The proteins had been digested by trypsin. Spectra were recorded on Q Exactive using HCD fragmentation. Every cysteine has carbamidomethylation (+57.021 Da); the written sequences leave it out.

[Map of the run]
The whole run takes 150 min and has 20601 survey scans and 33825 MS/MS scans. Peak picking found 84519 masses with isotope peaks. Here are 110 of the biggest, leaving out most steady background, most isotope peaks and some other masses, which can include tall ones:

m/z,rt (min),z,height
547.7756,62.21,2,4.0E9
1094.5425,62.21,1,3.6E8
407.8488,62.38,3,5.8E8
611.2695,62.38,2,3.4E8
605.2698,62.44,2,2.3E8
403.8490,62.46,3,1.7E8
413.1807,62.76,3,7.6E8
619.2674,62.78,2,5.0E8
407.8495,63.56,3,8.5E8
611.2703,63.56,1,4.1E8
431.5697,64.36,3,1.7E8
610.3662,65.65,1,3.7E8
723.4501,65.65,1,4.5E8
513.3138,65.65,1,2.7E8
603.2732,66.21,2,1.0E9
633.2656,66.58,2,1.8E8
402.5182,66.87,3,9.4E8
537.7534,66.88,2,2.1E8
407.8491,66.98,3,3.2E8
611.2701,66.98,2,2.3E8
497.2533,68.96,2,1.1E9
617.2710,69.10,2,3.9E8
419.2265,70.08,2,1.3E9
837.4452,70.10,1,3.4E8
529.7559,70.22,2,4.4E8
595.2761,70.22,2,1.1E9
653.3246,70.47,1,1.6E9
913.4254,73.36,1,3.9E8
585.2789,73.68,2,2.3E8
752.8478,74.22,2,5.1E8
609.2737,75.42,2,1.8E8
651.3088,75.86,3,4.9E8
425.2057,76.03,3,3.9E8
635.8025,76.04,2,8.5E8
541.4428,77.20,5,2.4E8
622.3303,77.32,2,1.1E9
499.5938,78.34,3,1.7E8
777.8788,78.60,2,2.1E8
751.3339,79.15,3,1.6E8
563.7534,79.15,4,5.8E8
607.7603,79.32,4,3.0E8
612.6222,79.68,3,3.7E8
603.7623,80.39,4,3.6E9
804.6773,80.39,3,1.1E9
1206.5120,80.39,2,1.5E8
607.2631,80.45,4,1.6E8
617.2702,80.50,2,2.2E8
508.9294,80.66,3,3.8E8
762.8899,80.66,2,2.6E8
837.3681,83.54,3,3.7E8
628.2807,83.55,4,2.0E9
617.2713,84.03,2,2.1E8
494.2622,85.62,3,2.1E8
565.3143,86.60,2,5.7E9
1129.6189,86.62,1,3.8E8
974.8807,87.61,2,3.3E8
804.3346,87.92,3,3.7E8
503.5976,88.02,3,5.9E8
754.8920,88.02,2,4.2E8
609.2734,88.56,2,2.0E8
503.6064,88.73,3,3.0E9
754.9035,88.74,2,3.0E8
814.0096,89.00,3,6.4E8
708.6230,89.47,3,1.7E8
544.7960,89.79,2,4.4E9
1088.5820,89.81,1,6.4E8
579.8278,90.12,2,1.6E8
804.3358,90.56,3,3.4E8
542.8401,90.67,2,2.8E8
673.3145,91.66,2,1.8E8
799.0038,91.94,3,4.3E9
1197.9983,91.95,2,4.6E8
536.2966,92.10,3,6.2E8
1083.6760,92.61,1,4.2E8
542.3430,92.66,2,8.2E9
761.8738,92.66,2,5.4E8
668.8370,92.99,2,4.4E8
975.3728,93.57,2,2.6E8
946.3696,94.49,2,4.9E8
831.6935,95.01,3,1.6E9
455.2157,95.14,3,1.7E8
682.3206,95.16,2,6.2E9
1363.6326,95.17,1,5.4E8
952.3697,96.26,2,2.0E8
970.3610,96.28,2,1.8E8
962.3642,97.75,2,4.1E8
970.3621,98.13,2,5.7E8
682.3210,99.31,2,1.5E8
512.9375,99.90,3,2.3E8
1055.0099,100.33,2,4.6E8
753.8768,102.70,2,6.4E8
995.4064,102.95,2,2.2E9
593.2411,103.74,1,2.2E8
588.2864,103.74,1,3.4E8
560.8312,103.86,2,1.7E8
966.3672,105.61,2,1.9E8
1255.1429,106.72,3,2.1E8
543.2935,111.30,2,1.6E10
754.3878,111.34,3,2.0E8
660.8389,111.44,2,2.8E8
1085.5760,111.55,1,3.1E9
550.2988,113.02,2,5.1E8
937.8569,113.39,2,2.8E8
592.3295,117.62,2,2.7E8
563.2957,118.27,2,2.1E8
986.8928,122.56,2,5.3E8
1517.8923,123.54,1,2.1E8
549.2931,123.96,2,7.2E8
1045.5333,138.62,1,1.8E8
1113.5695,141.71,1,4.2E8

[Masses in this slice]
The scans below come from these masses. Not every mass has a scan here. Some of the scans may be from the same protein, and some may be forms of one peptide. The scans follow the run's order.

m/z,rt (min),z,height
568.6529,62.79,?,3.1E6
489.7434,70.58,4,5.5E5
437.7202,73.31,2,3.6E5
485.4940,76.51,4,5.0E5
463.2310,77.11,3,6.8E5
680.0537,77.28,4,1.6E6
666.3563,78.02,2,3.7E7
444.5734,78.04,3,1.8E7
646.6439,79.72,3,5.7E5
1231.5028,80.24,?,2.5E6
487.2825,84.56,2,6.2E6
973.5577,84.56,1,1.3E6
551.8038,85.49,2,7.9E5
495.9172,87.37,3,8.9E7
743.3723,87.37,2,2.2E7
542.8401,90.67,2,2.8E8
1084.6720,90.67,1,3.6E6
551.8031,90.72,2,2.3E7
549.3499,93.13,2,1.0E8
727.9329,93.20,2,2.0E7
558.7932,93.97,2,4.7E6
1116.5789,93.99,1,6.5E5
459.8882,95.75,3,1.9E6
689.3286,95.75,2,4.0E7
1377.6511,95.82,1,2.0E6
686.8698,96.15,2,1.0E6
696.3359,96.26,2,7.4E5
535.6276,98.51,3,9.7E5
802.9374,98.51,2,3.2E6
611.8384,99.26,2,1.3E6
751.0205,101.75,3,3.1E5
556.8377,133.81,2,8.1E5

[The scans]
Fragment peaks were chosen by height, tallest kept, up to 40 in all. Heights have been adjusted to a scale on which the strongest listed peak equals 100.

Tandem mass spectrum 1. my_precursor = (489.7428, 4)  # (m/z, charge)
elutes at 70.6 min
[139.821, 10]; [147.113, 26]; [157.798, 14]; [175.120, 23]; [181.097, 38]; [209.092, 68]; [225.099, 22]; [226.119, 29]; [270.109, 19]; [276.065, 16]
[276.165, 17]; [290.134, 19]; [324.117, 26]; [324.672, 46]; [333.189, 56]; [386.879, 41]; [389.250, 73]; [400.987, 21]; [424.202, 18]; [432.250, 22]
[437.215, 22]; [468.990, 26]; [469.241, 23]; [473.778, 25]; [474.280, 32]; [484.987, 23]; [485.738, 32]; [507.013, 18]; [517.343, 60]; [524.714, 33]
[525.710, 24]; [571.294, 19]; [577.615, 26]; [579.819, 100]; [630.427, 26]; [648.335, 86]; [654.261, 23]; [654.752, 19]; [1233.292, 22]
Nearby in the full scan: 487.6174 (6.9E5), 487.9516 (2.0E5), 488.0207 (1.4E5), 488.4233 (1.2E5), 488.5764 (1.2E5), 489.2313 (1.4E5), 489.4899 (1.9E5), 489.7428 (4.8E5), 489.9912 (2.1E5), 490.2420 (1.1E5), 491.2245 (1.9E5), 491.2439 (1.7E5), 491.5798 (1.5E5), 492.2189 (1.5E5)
Match: QPDAM[Oxidation]THPDGMQIKITR picked at isotope +1
Probability correct: 98%
Other contenders: n/a
Ion assignments:
175.120 y1+
209.092 b2-NH3+
226.119 b2+
270.109 internal PDG
276.165 y2+
324.117 b3-NH3+
386.879 y10+++
389.250 y3+
473.778 y8++
474.280 y8++ M+1
484.987 prec-H2O++++
517.343 y4+
524.714 b10-H2O++
579.819 y10++
630.427 y5+
648.335 y11++
654.261 b12-H2O++
654.752 b12-NH3++

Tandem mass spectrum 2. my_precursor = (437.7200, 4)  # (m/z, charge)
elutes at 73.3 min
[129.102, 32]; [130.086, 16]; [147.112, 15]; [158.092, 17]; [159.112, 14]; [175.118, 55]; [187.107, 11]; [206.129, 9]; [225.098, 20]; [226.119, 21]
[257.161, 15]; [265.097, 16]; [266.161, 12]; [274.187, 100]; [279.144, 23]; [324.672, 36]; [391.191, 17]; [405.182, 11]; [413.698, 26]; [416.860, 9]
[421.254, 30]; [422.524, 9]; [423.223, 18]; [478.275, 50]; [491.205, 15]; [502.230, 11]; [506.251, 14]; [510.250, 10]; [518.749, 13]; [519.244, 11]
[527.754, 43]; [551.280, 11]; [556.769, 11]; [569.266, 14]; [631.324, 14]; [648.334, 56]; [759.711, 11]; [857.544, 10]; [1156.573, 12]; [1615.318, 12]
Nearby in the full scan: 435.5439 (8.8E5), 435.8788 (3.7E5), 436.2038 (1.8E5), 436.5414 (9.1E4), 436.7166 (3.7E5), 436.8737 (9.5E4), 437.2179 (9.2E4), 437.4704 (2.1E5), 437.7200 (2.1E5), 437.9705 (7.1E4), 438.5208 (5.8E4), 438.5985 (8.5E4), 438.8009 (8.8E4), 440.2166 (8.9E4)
Match: KEGIHTCLDTNGFVR picked at isotope +1
Probability correct: 85%
Other contenders: n/a
Ion assignments:
158.092 y1-NH3+
175.118 y1+
257.161 y2-NH3+
274.187 y2+
324.672 b6-H2O++
405.182 b7-NH3++
413.698 b7++
421.254 y3+
478.275 y4+
518.749 b9-H2O++
519.244 b9-NH3++
527.754 b9++
569.266 b10-H2O++

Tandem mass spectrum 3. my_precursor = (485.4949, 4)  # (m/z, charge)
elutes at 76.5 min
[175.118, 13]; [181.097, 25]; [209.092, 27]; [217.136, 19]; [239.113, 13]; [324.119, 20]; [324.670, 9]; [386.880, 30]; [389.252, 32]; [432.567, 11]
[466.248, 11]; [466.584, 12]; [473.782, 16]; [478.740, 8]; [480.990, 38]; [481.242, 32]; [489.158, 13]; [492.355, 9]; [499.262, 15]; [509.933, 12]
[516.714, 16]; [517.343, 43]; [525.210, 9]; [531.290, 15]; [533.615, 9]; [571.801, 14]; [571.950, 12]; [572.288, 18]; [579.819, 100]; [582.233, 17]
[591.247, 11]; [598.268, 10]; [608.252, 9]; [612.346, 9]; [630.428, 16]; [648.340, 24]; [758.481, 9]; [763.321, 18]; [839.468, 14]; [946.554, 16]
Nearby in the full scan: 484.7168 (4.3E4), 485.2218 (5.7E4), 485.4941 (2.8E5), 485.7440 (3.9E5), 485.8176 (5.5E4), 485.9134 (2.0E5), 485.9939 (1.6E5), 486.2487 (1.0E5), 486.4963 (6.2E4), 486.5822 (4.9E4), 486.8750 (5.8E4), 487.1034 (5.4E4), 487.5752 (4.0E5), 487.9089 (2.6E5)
Match: QPDAMTHPDGMQIKITR
Probability correct: 99%
Other contenders: n/a
Ion assignments:
175.118 y1+
209.092 b2-NH3+
239.113 internal TH
324.119 b3-NH3+
386.880 y10+++
389.252 y3+
432.567 y11+++
466.248 y12+++
466.584 y12+++ M+1
473.782 y8++
480.990 prec-H2O++++
481.242 prec-NH3++++
509.933 y13+++
516.714 b10-H2O++
517.343 y4+
525.210 b5-H2O+
531.290 y9++
533.615 y14+++
571.950 y15+++
572.288 y15+++ M+1
579.819 y10++
582.233 b11-H2O++
591.247 b11++
630.428 y5+
648.340 y11++
758.481 y6+
763.321 b7-H2O+
946.554 y8+

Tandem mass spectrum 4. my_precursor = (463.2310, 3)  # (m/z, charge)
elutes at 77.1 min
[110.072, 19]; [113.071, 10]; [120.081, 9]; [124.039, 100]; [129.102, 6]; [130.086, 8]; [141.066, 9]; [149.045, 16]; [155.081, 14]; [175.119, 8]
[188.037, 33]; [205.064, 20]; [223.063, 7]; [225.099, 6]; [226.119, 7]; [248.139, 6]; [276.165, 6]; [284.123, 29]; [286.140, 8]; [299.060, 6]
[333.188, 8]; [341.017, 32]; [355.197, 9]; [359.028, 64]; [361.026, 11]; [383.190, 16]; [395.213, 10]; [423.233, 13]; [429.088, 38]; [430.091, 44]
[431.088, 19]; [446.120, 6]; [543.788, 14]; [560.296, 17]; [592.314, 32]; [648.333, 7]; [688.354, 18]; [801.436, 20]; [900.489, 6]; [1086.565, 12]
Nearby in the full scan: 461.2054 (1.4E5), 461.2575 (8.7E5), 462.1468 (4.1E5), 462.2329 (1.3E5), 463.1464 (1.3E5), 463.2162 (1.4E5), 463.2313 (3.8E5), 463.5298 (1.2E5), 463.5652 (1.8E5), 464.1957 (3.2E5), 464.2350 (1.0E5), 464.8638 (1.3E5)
Match: GM[Oxidation]PGEVLQHFTR
Probability correct: 99%
Other contenders: n/a
Ion assignments:
110.072 Imm-H
120.081 Imm-F
141.066 b2-CH4SO+
175.119 y1+
205.064 b2+
276.165 y2+
284.123 internal PGE
286.140 internal GEV
383.190 internal PGEV
395.213 y10+++
423.233 y3+
543.788 y9++
560.296 y4+
592.314 y10++
688.354 y5+
801.436 y6+
1086.565 y9+

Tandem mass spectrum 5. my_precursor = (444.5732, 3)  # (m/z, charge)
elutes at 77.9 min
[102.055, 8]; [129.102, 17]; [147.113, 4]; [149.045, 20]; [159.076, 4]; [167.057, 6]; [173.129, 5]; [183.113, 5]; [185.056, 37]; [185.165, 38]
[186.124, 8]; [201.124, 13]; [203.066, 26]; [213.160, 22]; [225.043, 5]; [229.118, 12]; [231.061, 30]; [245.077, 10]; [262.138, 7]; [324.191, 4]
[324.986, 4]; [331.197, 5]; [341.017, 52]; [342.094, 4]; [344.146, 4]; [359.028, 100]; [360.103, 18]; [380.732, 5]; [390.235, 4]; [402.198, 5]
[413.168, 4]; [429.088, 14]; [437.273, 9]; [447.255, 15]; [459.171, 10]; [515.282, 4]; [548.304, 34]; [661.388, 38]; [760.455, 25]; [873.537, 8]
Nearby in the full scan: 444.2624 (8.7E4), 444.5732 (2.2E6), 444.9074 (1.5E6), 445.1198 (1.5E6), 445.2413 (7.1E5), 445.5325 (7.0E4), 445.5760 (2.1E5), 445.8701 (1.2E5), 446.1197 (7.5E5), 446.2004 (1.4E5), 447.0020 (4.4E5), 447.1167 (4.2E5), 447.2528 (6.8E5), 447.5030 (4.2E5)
Match: DDEVIVLTGKDK
Probability correct: 99%
Other contenders: n/a
Ion assignments:
102.055 Imm-E
129.102 y1-H2O+
147.113 y1+
203.066 a2+
231.061 b2+
262.138 y2+
331.197 y6++
342.094 b3-H2O+
344.146 internal DEV
360.103 b3+
380.732 y7++
390.235 y3+
402.198 internal TGKD
437.273 y8++
447.255 y4+
459.171 b4+
548.304 y5+
661.388 y6+
760.455 y7+
873.537 y8+

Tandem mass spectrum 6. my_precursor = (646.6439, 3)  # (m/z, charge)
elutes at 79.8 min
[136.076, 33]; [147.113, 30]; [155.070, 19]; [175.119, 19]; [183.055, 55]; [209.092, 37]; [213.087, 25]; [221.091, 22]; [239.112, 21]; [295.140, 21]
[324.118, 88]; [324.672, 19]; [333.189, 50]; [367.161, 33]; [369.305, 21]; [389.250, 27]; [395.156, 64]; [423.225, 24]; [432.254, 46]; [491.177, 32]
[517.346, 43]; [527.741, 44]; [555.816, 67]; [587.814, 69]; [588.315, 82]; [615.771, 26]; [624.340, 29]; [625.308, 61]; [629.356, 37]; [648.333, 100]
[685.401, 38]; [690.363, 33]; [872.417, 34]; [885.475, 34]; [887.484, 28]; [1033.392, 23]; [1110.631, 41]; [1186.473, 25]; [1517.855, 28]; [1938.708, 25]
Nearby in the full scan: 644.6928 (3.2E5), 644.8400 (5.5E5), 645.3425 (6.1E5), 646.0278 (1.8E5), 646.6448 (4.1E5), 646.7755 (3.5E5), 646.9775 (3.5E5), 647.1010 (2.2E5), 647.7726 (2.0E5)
Compared with scan 3, this peptide measures about 1.04 Da lighter. Recurring here: scan 3's y1+, y3+ and y4+.
Match: [Gln->pyro-Glu]-QPDAMTHPDGM[Oxidation]QIKITR
Probability correct: 99%
Other contenders: n/a
Ion assignments:
175.119 y1+
209.092 b2+
324.118 b3+
367.161 a4+
389.250 y3+
395.156 b4+
517.346 y4+
555.816 y10-CH4SO++
587.814 y10++
588.315 y10++ M+1
625.308 prec-CH4SO+++
1033.392 b10+
1110.631 y10-CH4SO+

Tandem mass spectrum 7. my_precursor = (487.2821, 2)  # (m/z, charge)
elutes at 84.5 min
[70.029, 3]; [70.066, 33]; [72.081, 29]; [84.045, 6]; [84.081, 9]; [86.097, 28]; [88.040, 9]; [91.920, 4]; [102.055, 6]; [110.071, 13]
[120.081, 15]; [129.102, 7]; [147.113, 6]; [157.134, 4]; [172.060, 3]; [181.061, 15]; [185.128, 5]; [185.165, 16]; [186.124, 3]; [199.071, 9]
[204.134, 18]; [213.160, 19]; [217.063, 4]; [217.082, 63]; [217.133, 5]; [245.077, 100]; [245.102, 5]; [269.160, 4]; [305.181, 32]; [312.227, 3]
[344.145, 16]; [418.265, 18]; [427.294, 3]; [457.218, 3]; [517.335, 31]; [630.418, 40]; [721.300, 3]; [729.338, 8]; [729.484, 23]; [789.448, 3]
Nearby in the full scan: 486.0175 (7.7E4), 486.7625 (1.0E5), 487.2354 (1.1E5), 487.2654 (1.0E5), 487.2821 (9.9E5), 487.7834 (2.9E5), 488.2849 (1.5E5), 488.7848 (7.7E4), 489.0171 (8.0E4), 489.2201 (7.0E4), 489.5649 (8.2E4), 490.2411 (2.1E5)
Match: DEVIVLTGK
Probability correct: 99%
Other contenders: n/a
Ion assignments:
72.081 Imm-V
84.045 Imm-E-H2O
84.081 Imm-K-NH3
86.097 Imm-L/I
88.040 a1+
102.055 Imm-E
129.102 y1-H2O+
147.113 y1+
185.165 internal VI-CO
186.124 y2-H2O+
204.134 y2+
213.160 internal VI
217.082 a2+
245.077 b2+
305.181 y3+
312.227 internal VIV
344.145 b3+
418.265 y4+
427.294 internal IVLT
517.335 y5+
630.418 y6+
729.484 y7+

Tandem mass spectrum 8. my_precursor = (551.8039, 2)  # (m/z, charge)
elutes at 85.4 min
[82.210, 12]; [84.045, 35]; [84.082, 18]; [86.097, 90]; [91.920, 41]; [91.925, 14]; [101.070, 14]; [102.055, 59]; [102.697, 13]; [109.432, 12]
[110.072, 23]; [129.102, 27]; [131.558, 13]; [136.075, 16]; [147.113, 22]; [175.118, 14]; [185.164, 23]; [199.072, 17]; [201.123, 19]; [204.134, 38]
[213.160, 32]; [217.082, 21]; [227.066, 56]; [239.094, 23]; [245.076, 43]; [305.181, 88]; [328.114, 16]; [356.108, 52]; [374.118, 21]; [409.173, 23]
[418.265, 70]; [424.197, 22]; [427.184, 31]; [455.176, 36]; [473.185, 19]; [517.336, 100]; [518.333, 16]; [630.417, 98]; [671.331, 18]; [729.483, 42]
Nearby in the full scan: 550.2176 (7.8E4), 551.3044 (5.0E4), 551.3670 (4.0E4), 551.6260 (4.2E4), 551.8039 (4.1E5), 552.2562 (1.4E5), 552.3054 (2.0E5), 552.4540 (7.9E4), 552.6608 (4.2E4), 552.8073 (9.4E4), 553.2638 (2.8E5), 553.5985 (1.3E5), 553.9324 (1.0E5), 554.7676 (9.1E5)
Match: unknown

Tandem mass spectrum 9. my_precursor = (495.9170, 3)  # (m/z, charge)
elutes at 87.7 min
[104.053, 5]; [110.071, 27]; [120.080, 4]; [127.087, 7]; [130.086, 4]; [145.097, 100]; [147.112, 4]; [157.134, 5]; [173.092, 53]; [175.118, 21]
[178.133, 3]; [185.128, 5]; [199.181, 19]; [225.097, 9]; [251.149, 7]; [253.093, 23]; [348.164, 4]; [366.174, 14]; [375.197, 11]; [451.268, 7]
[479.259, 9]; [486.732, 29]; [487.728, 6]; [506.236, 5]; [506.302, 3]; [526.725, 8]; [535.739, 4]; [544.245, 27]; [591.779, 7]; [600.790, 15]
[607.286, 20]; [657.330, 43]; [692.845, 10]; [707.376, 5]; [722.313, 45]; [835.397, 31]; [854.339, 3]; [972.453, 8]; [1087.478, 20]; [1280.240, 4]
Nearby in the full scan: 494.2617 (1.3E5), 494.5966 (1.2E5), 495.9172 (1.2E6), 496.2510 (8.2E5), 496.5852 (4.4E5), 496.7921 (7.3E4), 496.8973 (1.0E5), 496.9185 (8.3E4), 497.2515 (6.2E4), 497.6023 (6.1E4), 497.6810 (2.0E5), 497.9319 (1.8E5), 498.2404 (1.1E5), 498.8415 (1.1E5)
Match: TALVT[Formyl]HLDTMAER
Probability correct: 90%
Other contenders: n/a
Ion assignments:
104.053 Imm-M
110.071 Imm-H
145.097 a2+
157.134 internal AL-CO
173.092 b2+
175.118 y1+
185.128 internal AL
251.149 internal HL
348.164 internal VT[Formyl]H-H2O
366.174 internal VT[Formyl]H
375.197 y3+
479.259 internal LVT[Formyl]H
486.732 y8++
506.236 y4+
591.779 y10-H2O++
600.790 y10++
607.286 y5+
657.330 y11++
692.845 y12++
722.313 y6+
835.397 y7+
972.453 y8+

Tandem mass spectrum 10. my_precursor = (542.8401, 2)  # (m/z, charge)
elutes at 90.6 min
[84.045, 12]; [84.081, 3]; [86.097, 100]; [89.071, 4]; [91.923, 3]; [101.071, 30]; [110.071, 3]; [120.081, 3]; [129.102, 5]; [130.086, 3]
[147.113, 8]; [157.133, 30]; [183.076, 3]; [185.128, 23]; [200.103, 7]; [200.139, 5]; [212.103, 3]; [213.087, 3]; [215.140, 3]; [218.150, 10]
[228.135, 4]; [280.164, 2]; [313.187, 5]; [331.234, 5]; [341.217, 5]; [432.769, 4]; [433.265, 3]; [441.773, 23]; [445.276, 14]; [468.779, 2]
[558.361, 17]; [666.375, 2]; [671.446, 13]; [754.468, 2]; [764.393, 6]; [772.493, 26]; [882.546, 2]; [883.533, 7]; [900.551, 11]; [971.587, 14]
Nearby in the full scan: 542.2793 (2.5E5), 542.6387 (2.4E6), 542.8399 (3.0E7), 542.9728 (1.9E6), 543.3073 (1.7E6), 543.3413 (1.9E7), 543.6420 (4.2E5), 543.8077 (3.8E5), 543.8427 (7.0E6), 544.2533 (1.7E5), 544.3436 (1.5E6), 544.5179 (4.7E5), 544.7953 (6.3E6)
Match: IAQTLLNLAK
Probability correct: 99%
Other contenders: n/a
Ion assignments:
84.045 Imm-Q-NH3
84.081 Imm-K-NH3
86.097 Imm-L/I
101.071 Imm-Q
129.102 y1-H2O+
130.086 y1-NH3+
147.113 y1+
157.133 a2+
185.128 b2+
200.103 internal AQ
200.139 y2-H2O+
215.140 internal TL
218.150 y2+
228.135 internal LN
313.187 b3+
331.234 y3+
341.217 internal LLN
441.773 y8-H2O++
445.276 y4+
558.361 y5+
671.446 y6+
772.493 y7+
882.546 y8-H2O+
883.533 y8-NH3+
900.551 y8+
971.587 y9+

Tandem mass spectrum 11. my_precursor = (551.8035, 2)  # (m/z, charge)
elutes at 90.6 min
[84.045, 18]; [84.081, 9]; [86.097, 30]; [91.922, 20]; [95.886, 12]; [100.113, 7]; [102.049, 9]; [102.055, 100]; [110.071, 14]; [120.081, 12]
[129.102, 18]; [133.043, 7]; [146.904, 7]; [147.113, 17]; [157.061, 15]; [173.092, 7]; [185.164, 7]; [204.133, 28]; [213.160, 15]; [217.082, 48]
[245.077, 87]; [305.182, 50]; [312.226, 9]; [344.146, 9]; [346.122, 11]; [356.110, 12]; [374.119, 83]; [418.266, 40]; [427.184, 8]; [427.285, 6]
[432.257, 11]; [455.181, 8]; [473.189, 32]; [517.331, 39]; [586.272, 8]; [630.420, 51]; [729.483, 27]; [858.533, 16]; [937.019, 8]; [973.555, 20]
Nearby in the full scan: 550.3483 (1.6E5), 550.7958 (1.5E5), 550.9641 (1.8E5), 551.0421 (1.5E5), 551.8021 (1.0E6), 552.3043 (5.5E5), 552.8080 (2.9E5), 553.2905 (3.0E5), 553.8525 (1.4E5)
Match: no peptide assigned

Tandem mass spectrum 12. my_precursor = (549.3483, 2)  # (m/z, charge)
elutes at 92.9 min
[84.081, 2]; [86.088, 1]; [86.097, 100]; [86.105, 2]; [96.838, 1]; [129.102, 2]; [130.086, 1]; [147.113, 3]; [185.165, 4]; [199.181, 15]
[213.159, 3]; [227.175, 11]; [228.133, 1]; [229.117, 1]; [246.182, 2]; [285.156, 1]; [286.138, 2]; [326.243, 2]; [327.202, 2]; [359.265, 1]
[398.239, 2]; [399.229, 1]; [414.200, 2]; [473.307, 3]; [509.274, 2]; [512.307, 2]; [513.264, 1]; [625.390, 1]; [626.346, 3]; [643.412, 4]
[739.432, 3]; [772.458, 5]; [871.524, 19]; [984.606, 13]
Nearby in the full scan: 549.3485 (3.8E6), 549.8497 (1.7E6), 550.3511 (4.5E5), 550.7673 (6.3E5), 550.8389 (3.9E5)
Match: IIVEGINLVK
Probability correct: 99%
Other contenders: n/a
Ion assignments:
84.081 Imm-K-NH3
86.097 Imm-L/I
129.102 y1-H2O+
130.086 y1-NH3+
147.113 y1+
185.165 internal IV-CO
199.181 a2+
213.159 internal IV
227.175 b2+
228.133 internal IN
229.117 internal VE
246.182 y2+
285.156 internal GIN
286.138 internal VEG
326.243 b3+
327.202 internal NLV
359.265 y3+
398.239 internal GINL
414.200 internal EGIN
473.307 y4+
512.307 b5+
625.390 b6+
643.412 y6+
739.432 b7+
772.458 y7+
871.524 y8+
984.606 y9+

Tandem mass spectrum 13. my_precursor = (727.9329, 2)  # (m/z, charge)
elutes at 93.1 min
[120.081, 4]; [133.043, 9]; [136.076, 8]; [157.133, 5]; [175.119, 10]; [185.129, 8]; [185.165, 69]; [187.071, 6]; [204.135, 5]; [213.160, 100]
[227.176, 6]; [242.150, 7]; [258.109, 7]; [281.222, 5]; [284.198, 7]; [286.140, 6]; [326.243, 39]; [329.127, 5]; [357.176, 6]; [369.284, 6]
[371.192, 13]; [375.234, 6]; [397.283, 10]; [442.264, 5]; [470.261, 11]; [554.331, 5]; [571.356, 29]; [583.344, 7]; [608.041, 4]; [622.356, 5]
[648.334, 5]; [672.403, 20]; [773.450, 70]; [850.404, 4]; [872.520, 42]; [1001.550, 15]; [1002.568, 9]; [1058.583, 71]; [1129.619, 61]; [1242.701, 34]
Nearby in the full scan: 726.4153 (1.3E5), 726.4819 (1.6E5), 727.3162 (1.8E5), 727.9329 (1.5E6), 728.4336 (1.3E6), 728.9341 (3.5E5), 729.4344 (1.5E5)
Match: unassigned

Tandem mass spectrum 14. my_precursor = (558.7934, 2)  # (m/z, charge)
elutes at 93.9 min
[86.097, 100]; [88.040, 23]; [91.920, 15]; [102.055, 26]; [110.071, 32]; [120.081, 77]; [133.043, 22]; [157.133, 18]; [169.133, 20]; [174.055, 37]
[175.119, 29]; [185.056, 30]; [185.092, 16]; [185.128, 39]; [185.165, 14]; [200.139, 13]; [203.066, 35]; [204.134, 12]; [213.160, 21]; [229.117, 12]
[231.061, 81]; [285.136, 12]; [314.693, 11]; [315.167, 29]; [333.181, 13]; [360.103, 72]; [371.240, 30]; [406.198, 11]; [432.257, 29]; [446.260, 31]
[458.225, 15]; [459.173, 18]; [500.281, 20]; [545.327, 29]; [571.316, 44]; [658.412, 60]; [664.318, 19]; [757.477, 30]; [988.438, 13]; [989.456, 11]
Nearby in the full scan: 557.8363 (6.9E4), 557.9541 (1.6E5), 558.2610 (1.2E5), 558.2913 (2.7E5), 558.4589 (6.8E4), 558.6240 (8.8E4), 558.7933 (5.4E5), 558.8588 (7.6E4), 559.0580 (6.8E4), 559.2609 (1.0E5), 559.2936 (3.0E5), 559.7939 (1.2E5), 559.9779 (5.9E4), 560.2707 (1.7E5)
Relative to scan 5, this peptide measures about 215.13 Da lighter. Shared peaks include scan 5's b2+, b3+ and b4+. Shifted by that mass: that scan's y5+ to 333.181 (y3+ here), y6+ to 446.260 (y4+ here), y7+ to 545.327 (y5+ here), y8+ to 658.412 (y6+ here).
Match: DDEVIVLT[Formyl]GK
Probability correct: 90%
Other contenders: n/a
Ion assignments:
86.097 Imm-L/I
88.040 a1+
102.055 Imm-E
185.165 internal VI-CO
203.066 a2+
204.134 y2+
213.160 internal VI
229.117 internal EV
231.061 b2+
315.167 y3-H2O+
333.181 y3+
360.103 b3+
446.260 y4+
459.173 b4+
545.327 y5+
658.412 y6+
757.477 y7+

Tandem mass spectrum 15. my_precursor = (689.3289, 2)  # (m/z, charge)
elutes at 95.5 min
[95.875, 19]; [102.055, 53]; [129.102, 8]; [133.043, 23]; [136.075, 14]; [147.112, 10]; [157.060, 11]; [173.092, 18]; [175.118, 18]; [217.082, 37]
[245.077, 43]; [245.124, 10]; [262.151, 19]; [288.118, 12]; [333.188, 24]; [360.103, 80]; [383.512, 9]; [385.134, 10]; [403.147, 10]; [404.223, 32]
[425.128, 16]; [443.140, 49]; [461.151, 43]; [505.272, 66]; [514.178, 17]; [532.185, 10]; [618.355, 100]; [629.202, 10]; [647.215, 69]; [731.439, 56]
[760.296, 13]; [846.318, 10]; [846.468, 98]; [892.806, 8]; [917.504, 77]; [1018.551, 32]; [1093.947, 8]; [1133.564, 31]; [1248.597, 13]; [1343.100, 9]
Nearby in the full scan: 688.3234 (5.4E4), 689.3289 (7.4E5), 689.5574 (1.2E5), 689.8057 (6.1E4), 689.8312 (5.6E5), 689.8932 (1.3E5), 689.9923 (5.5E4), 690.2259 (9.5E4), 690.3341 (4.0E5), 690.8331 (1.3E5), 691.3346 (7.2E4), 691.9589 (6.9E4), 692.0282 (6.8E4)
Match: DEDTADILTAASR
Probability correct: 99%
Other contenders: n/a
Ion assignments:
102.055 Imm-E
173.092 internal TA
175.118 y1+
217.082 a2+
245.077 b2+
245.124 y2-NH3+
262.151 y2+
288.118 internal DTA
333.188 y3+
360.103 b3+
403.147 internal DTAD
404.223 y4+
443.140 b4-H2O+
461.151 b4+
505.272 y5+
514.178 b5-H2O+
532.185 b5+
618.355 y6+
629.202 b6-H2O+
647.215 b6+
731.439 y7+
760.296 b7+
846.468 y8+
917.504 y9+
1018.551 y10+
1133.564 y11+

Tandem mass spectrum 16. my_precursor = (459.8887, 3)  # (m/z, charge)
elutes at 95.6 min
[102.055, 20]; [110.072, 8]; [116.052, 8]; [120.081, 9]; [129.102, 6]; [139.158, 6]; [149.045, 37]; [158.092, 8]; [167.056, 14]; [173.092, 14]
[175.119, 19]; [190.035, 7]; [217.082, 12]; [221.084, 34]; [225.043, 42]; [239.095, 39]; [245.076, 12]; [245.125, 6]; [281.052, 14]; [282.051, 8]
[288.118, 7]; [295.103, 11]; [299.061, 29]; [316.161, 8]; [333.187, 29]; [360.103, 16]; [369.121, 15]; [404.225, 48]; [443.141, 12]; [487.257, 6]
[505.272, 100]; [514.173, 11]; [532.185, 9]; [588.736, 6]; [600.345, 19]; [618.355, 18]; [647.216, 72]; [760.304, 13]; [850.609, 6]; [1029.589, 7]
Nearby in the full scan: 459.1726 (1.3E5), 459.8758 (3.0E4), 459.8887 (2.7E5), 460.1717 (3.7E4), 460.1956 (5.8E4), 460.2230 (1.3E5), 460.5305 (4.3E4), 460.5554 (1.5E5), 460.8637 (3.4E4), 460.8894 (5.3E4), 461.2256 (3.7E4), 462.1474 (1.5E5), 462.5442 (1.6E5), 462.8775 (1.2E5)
Same neutral mass as scan 15, in a different charge state and at about the same time. Recurring here: that scan's b5+, b6+, b7+, y1+, y3+, y4+, y5+ and y6+.
Match: DEDTADILTAASR
Probability correct: 99%
Other contenders: n/a
Ion assignments:
102.055 Imm-E
158.092 y1-NH3+
173.092 internal TA
175.119 y1+
217.082 a2+
245.076 b2+
245.125 y2-NH3+
288.118 internal DTA
316.161 y3-NH3+
333.187 y3+
360.103 b3+
404.225 y4+
443.141 b4-H2O+
487.257 y5-H2O+
505.272 y5+
514.173 b5-H2O+
532.185 b5+
600.345 y6-H2O+
618.355 y6+
647.216 b6+
760.304 b7+

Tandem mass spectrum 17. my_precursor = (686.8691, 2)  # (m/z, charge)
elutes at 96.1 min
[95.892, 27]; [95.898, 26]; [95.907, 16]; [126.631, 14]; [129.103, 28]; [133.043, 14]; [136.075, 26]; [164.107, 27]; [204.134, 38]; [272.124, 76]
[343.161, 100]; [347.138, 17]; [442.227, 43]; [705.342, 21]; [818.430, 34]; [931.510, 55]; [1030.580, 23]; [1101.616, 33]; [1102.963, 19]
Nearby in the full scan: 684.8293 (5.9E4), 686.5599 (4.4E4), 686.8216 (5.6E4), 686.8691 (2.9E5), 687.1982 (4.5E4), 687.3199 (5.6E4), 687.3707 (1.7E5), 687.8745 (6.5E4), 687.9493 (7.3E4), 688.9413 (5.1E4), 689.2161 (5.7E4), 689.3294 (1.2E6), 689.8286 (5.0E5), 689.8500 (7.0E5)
Match: [Formyl]-GSVAVLIKDEEGK
Probability correct: 85%
Other contenders: n/a
Ion assignments:
129.103 y1-H2O+
204.134 y2+
272.124 b3+
343.161 b4+
442.227 b5+
705.342 y6+
818.430 y7+
931.510 y8+
1030.580 y9+
1101.616 y10+

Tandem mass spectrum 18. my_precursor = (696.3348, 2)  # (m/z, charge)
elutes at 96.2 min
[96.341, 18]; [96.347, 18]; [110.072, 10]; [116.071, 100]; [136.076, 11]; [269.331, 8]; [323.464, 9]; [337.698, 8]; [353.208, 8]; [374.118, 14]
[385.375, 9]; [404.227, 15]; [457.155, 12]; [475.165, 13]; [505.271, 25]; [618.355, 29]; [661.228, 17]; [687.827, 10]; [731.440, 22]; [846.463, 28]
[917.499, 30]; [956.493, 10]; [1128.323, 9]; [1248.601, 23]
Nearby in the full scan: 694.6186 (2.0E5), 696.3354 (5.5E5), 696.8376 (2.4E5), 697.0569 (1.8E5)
Match: no peptide assigned

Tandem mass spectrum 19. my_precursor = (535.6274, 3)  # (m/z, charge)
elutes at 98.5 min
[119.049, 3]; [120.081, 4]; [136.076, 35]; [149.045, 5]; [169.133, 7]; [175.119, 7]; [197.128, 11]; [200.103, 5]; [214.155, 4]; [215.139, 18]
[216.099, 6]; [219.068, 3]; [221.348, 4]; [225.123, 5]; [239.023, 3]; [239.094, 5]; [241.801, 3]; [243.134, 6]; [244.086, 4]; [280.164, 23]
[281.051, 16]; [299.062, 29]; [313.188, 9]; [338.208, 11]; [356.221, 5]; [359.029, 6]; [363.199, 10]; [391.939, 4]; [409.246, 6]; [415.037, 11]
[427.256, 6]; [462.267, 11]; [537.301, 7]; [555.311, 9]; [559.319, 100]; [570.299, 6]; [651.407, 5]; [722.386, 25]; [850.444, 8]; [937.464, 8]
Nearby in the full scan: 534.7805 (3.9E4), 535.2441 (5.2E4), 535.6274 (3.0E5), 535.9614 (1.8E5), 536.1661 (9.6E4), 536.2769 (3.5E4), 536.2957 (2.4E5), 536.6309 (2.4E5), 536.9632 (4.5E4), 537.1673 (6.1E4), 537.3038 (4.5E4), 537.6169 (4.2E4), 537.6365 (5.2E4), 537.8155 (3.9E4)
Match: EILAQLSQYPVSTR
Probability correct: 99%
Other contenders: n/a
Ion assignments:
136.076 Imm-Y
169.133 internal PV-CO
175.119 y1+
197.128 internal PV
200.103 internal AQ
215.139 a2+
216.099 internal SQ
225.123 b2-H2O+
243.134 b2+
280.164 y5++
313.188 internal LAQ
338.208 b3-H2O+
356.221 b3+
363.199 y3+
409.246 b4-H2O+
427.256 b4+
462.267 y4+
537.301 b5-H2O+
555.311 b5+
559.319 y5+
722.386 y6+
850.444 y7+
937.464 y8+

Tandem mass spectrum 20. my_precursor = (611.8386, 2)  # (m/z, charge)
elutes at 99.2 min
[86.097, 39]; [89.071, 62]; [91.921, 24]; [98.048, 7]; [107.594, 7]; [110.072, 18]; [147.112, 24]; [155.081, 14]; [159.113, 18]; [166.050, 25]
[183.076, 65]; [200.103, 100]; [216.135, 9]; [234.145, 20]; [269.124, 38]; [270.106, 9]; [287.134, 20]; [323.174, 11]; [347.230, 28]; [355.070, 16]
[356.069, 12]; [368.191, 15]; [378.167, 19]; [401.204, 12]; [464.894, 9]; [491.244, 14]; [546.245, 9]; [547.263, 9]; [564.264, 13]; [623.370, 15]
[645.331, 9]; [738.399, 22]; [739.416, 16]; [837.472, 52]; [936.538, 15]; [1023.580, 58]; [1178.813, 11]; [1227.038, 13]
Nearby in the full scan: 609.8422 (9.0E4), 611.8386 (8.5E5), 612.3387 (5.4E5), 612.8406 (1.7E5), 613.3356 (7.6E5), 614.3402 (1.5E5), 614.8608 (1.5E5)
Match: no reliable match

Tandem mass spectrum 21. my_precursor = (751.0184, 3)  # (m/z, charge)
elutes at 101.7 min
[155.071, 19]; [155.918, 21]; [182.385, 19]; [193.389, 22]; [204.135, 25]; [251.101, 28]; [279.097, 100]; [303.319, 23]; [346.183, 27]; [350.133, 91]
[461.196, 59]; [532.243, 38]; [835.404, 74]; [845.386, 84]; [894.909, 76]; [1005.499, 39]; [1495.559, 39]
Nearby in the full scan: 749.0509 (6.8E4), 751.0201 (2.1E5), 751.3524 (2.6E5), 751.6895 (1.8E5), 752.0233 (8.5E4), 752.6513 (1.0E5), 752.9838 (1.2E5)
Match: YDALVMVDDSHAVGFVGENGR
Probability correct: 90%
Other contenders: n/a
Ion assignments:
251.101 a2+
279.097 b2+
346.183 y3+
350.133 b3+
532.243 y5+
835.404 y8+
845.386 y16++
894.909 y17++
1005.499 y10+

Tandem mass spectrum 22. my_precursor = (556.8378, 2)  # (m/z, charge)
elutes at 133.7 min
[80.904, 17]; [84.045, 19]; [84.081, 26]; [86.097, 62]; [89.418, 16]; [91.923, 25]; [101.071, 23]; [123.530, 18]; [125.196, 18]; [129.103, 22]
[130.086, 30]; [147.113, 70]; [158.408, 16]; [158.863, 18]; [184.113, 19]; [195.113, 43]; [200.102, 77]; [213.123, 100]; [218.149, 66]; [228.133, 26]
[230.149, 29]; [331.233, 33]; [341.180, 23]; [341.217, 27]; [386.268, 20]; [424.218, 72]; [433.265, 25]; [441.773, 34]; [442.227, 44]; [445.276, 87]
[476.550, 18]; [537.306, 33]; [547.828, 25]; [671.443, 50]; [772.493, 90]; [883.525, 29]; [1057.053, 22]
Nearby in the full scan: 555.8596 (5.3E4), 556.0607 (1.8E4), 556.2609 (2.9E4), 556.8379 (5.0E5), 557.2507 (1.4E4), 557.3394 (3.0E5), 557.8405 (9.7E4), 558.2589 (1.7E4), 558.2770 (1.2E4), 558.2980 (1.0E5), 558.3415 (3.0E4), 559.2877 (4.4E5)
Compared with scan 10, this peptide measures about 28.00 Da heavier. Recurring here: scan 10's y1+, y2+, y3+, y4+, y6+ and y7+. Moved by the same mass: scan 10's b2+ to 213.123, b3+ to 341.180.
Match: [Formyl]-IAQTLLNLAK
Probability correct: 90%
Other contenders: n/a
Ion assignments:
84.045 Imm-Q-NH3
84.081 Imm-K-NH3
86.097 Imm-L/I
101.071 Imm-Q
129.103 y1-H2O+
130.086 y1-NH3+
147.113 y1+
195.113 b2-H2O+
200.102 internal AQ
213.123 b2+
218.149 y2+
228.133 internal LN
331.233 y3+
341.180 b3+
341.217 internal LLN
424.218 b4-H2O+
441.773 y8-H2O++
442.227 b4+
445.276 y4+
537.306 b5-H2O+
547.828 prec-H2O++
671.443 y6+
772.493 y7+
883.525 y8-NH3+

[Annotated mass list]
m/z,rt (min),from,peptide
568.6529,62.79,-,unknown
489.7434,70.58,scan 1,QPDAM[Oxidation]THPDGMQIKITR picked at isotope +1
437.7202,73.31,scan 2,KEGIHTCLDTNGFVR picked at isotope +1
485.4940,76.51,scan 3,QPDAMTHPDGMQIKITR
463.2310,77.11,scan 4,GM[Oxidation]PGEVLQHFTR
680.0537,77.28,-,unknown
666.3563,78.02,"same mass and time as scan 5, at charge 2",DDEVIVLTGKDK
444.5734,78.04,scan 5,DDEVIVLTGKDK
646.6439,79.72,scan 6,[Gln->pyro-Glu]-QPDAMTHPDGM[Oxidation]QIKITR
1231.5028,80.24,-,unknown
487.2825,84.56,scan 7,DEVIVLTGK
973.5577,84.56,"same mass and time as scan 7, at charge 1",DEVIVLTGK
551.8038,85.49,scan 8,unknown
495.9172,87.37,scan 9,TALVT[Formyl]HLDTMAER
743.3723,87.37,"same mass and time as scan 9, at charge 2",TALVT[Formyl]HLDTMAER
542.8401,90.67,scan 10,IAQTLLNLAK
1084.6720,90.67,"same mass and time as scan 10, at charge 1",IAQTLLNLAK
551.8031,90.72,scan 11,unknown
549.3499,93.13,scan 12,IIVEGINLVK
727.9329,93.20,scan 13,unknown
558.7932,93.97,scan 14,DDEVIVLT[Formyl]GK
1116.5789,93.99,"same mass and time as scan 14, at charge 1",DDEVIVLT[Formyl]GK
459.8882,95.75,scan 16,DEDTADILTAASR
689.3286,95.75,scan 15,DEDTADILTAASR
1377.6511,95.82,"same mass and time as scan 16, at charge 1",DEDTADILTAASR
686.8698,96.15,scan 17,[Formyl]-GSVAVLIKDEEGK
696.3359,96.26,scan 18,unknown
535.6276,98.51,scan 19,EILAQLSQYPVSTR
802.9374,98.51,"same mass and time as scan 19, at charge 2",EILAQLSQYPVSTR
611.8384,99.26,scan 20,unknown
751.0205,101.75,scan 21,YDALVMVDDSHAVGFVGENGR
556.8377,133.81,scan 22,[Formyl]-IAQTLLNLAK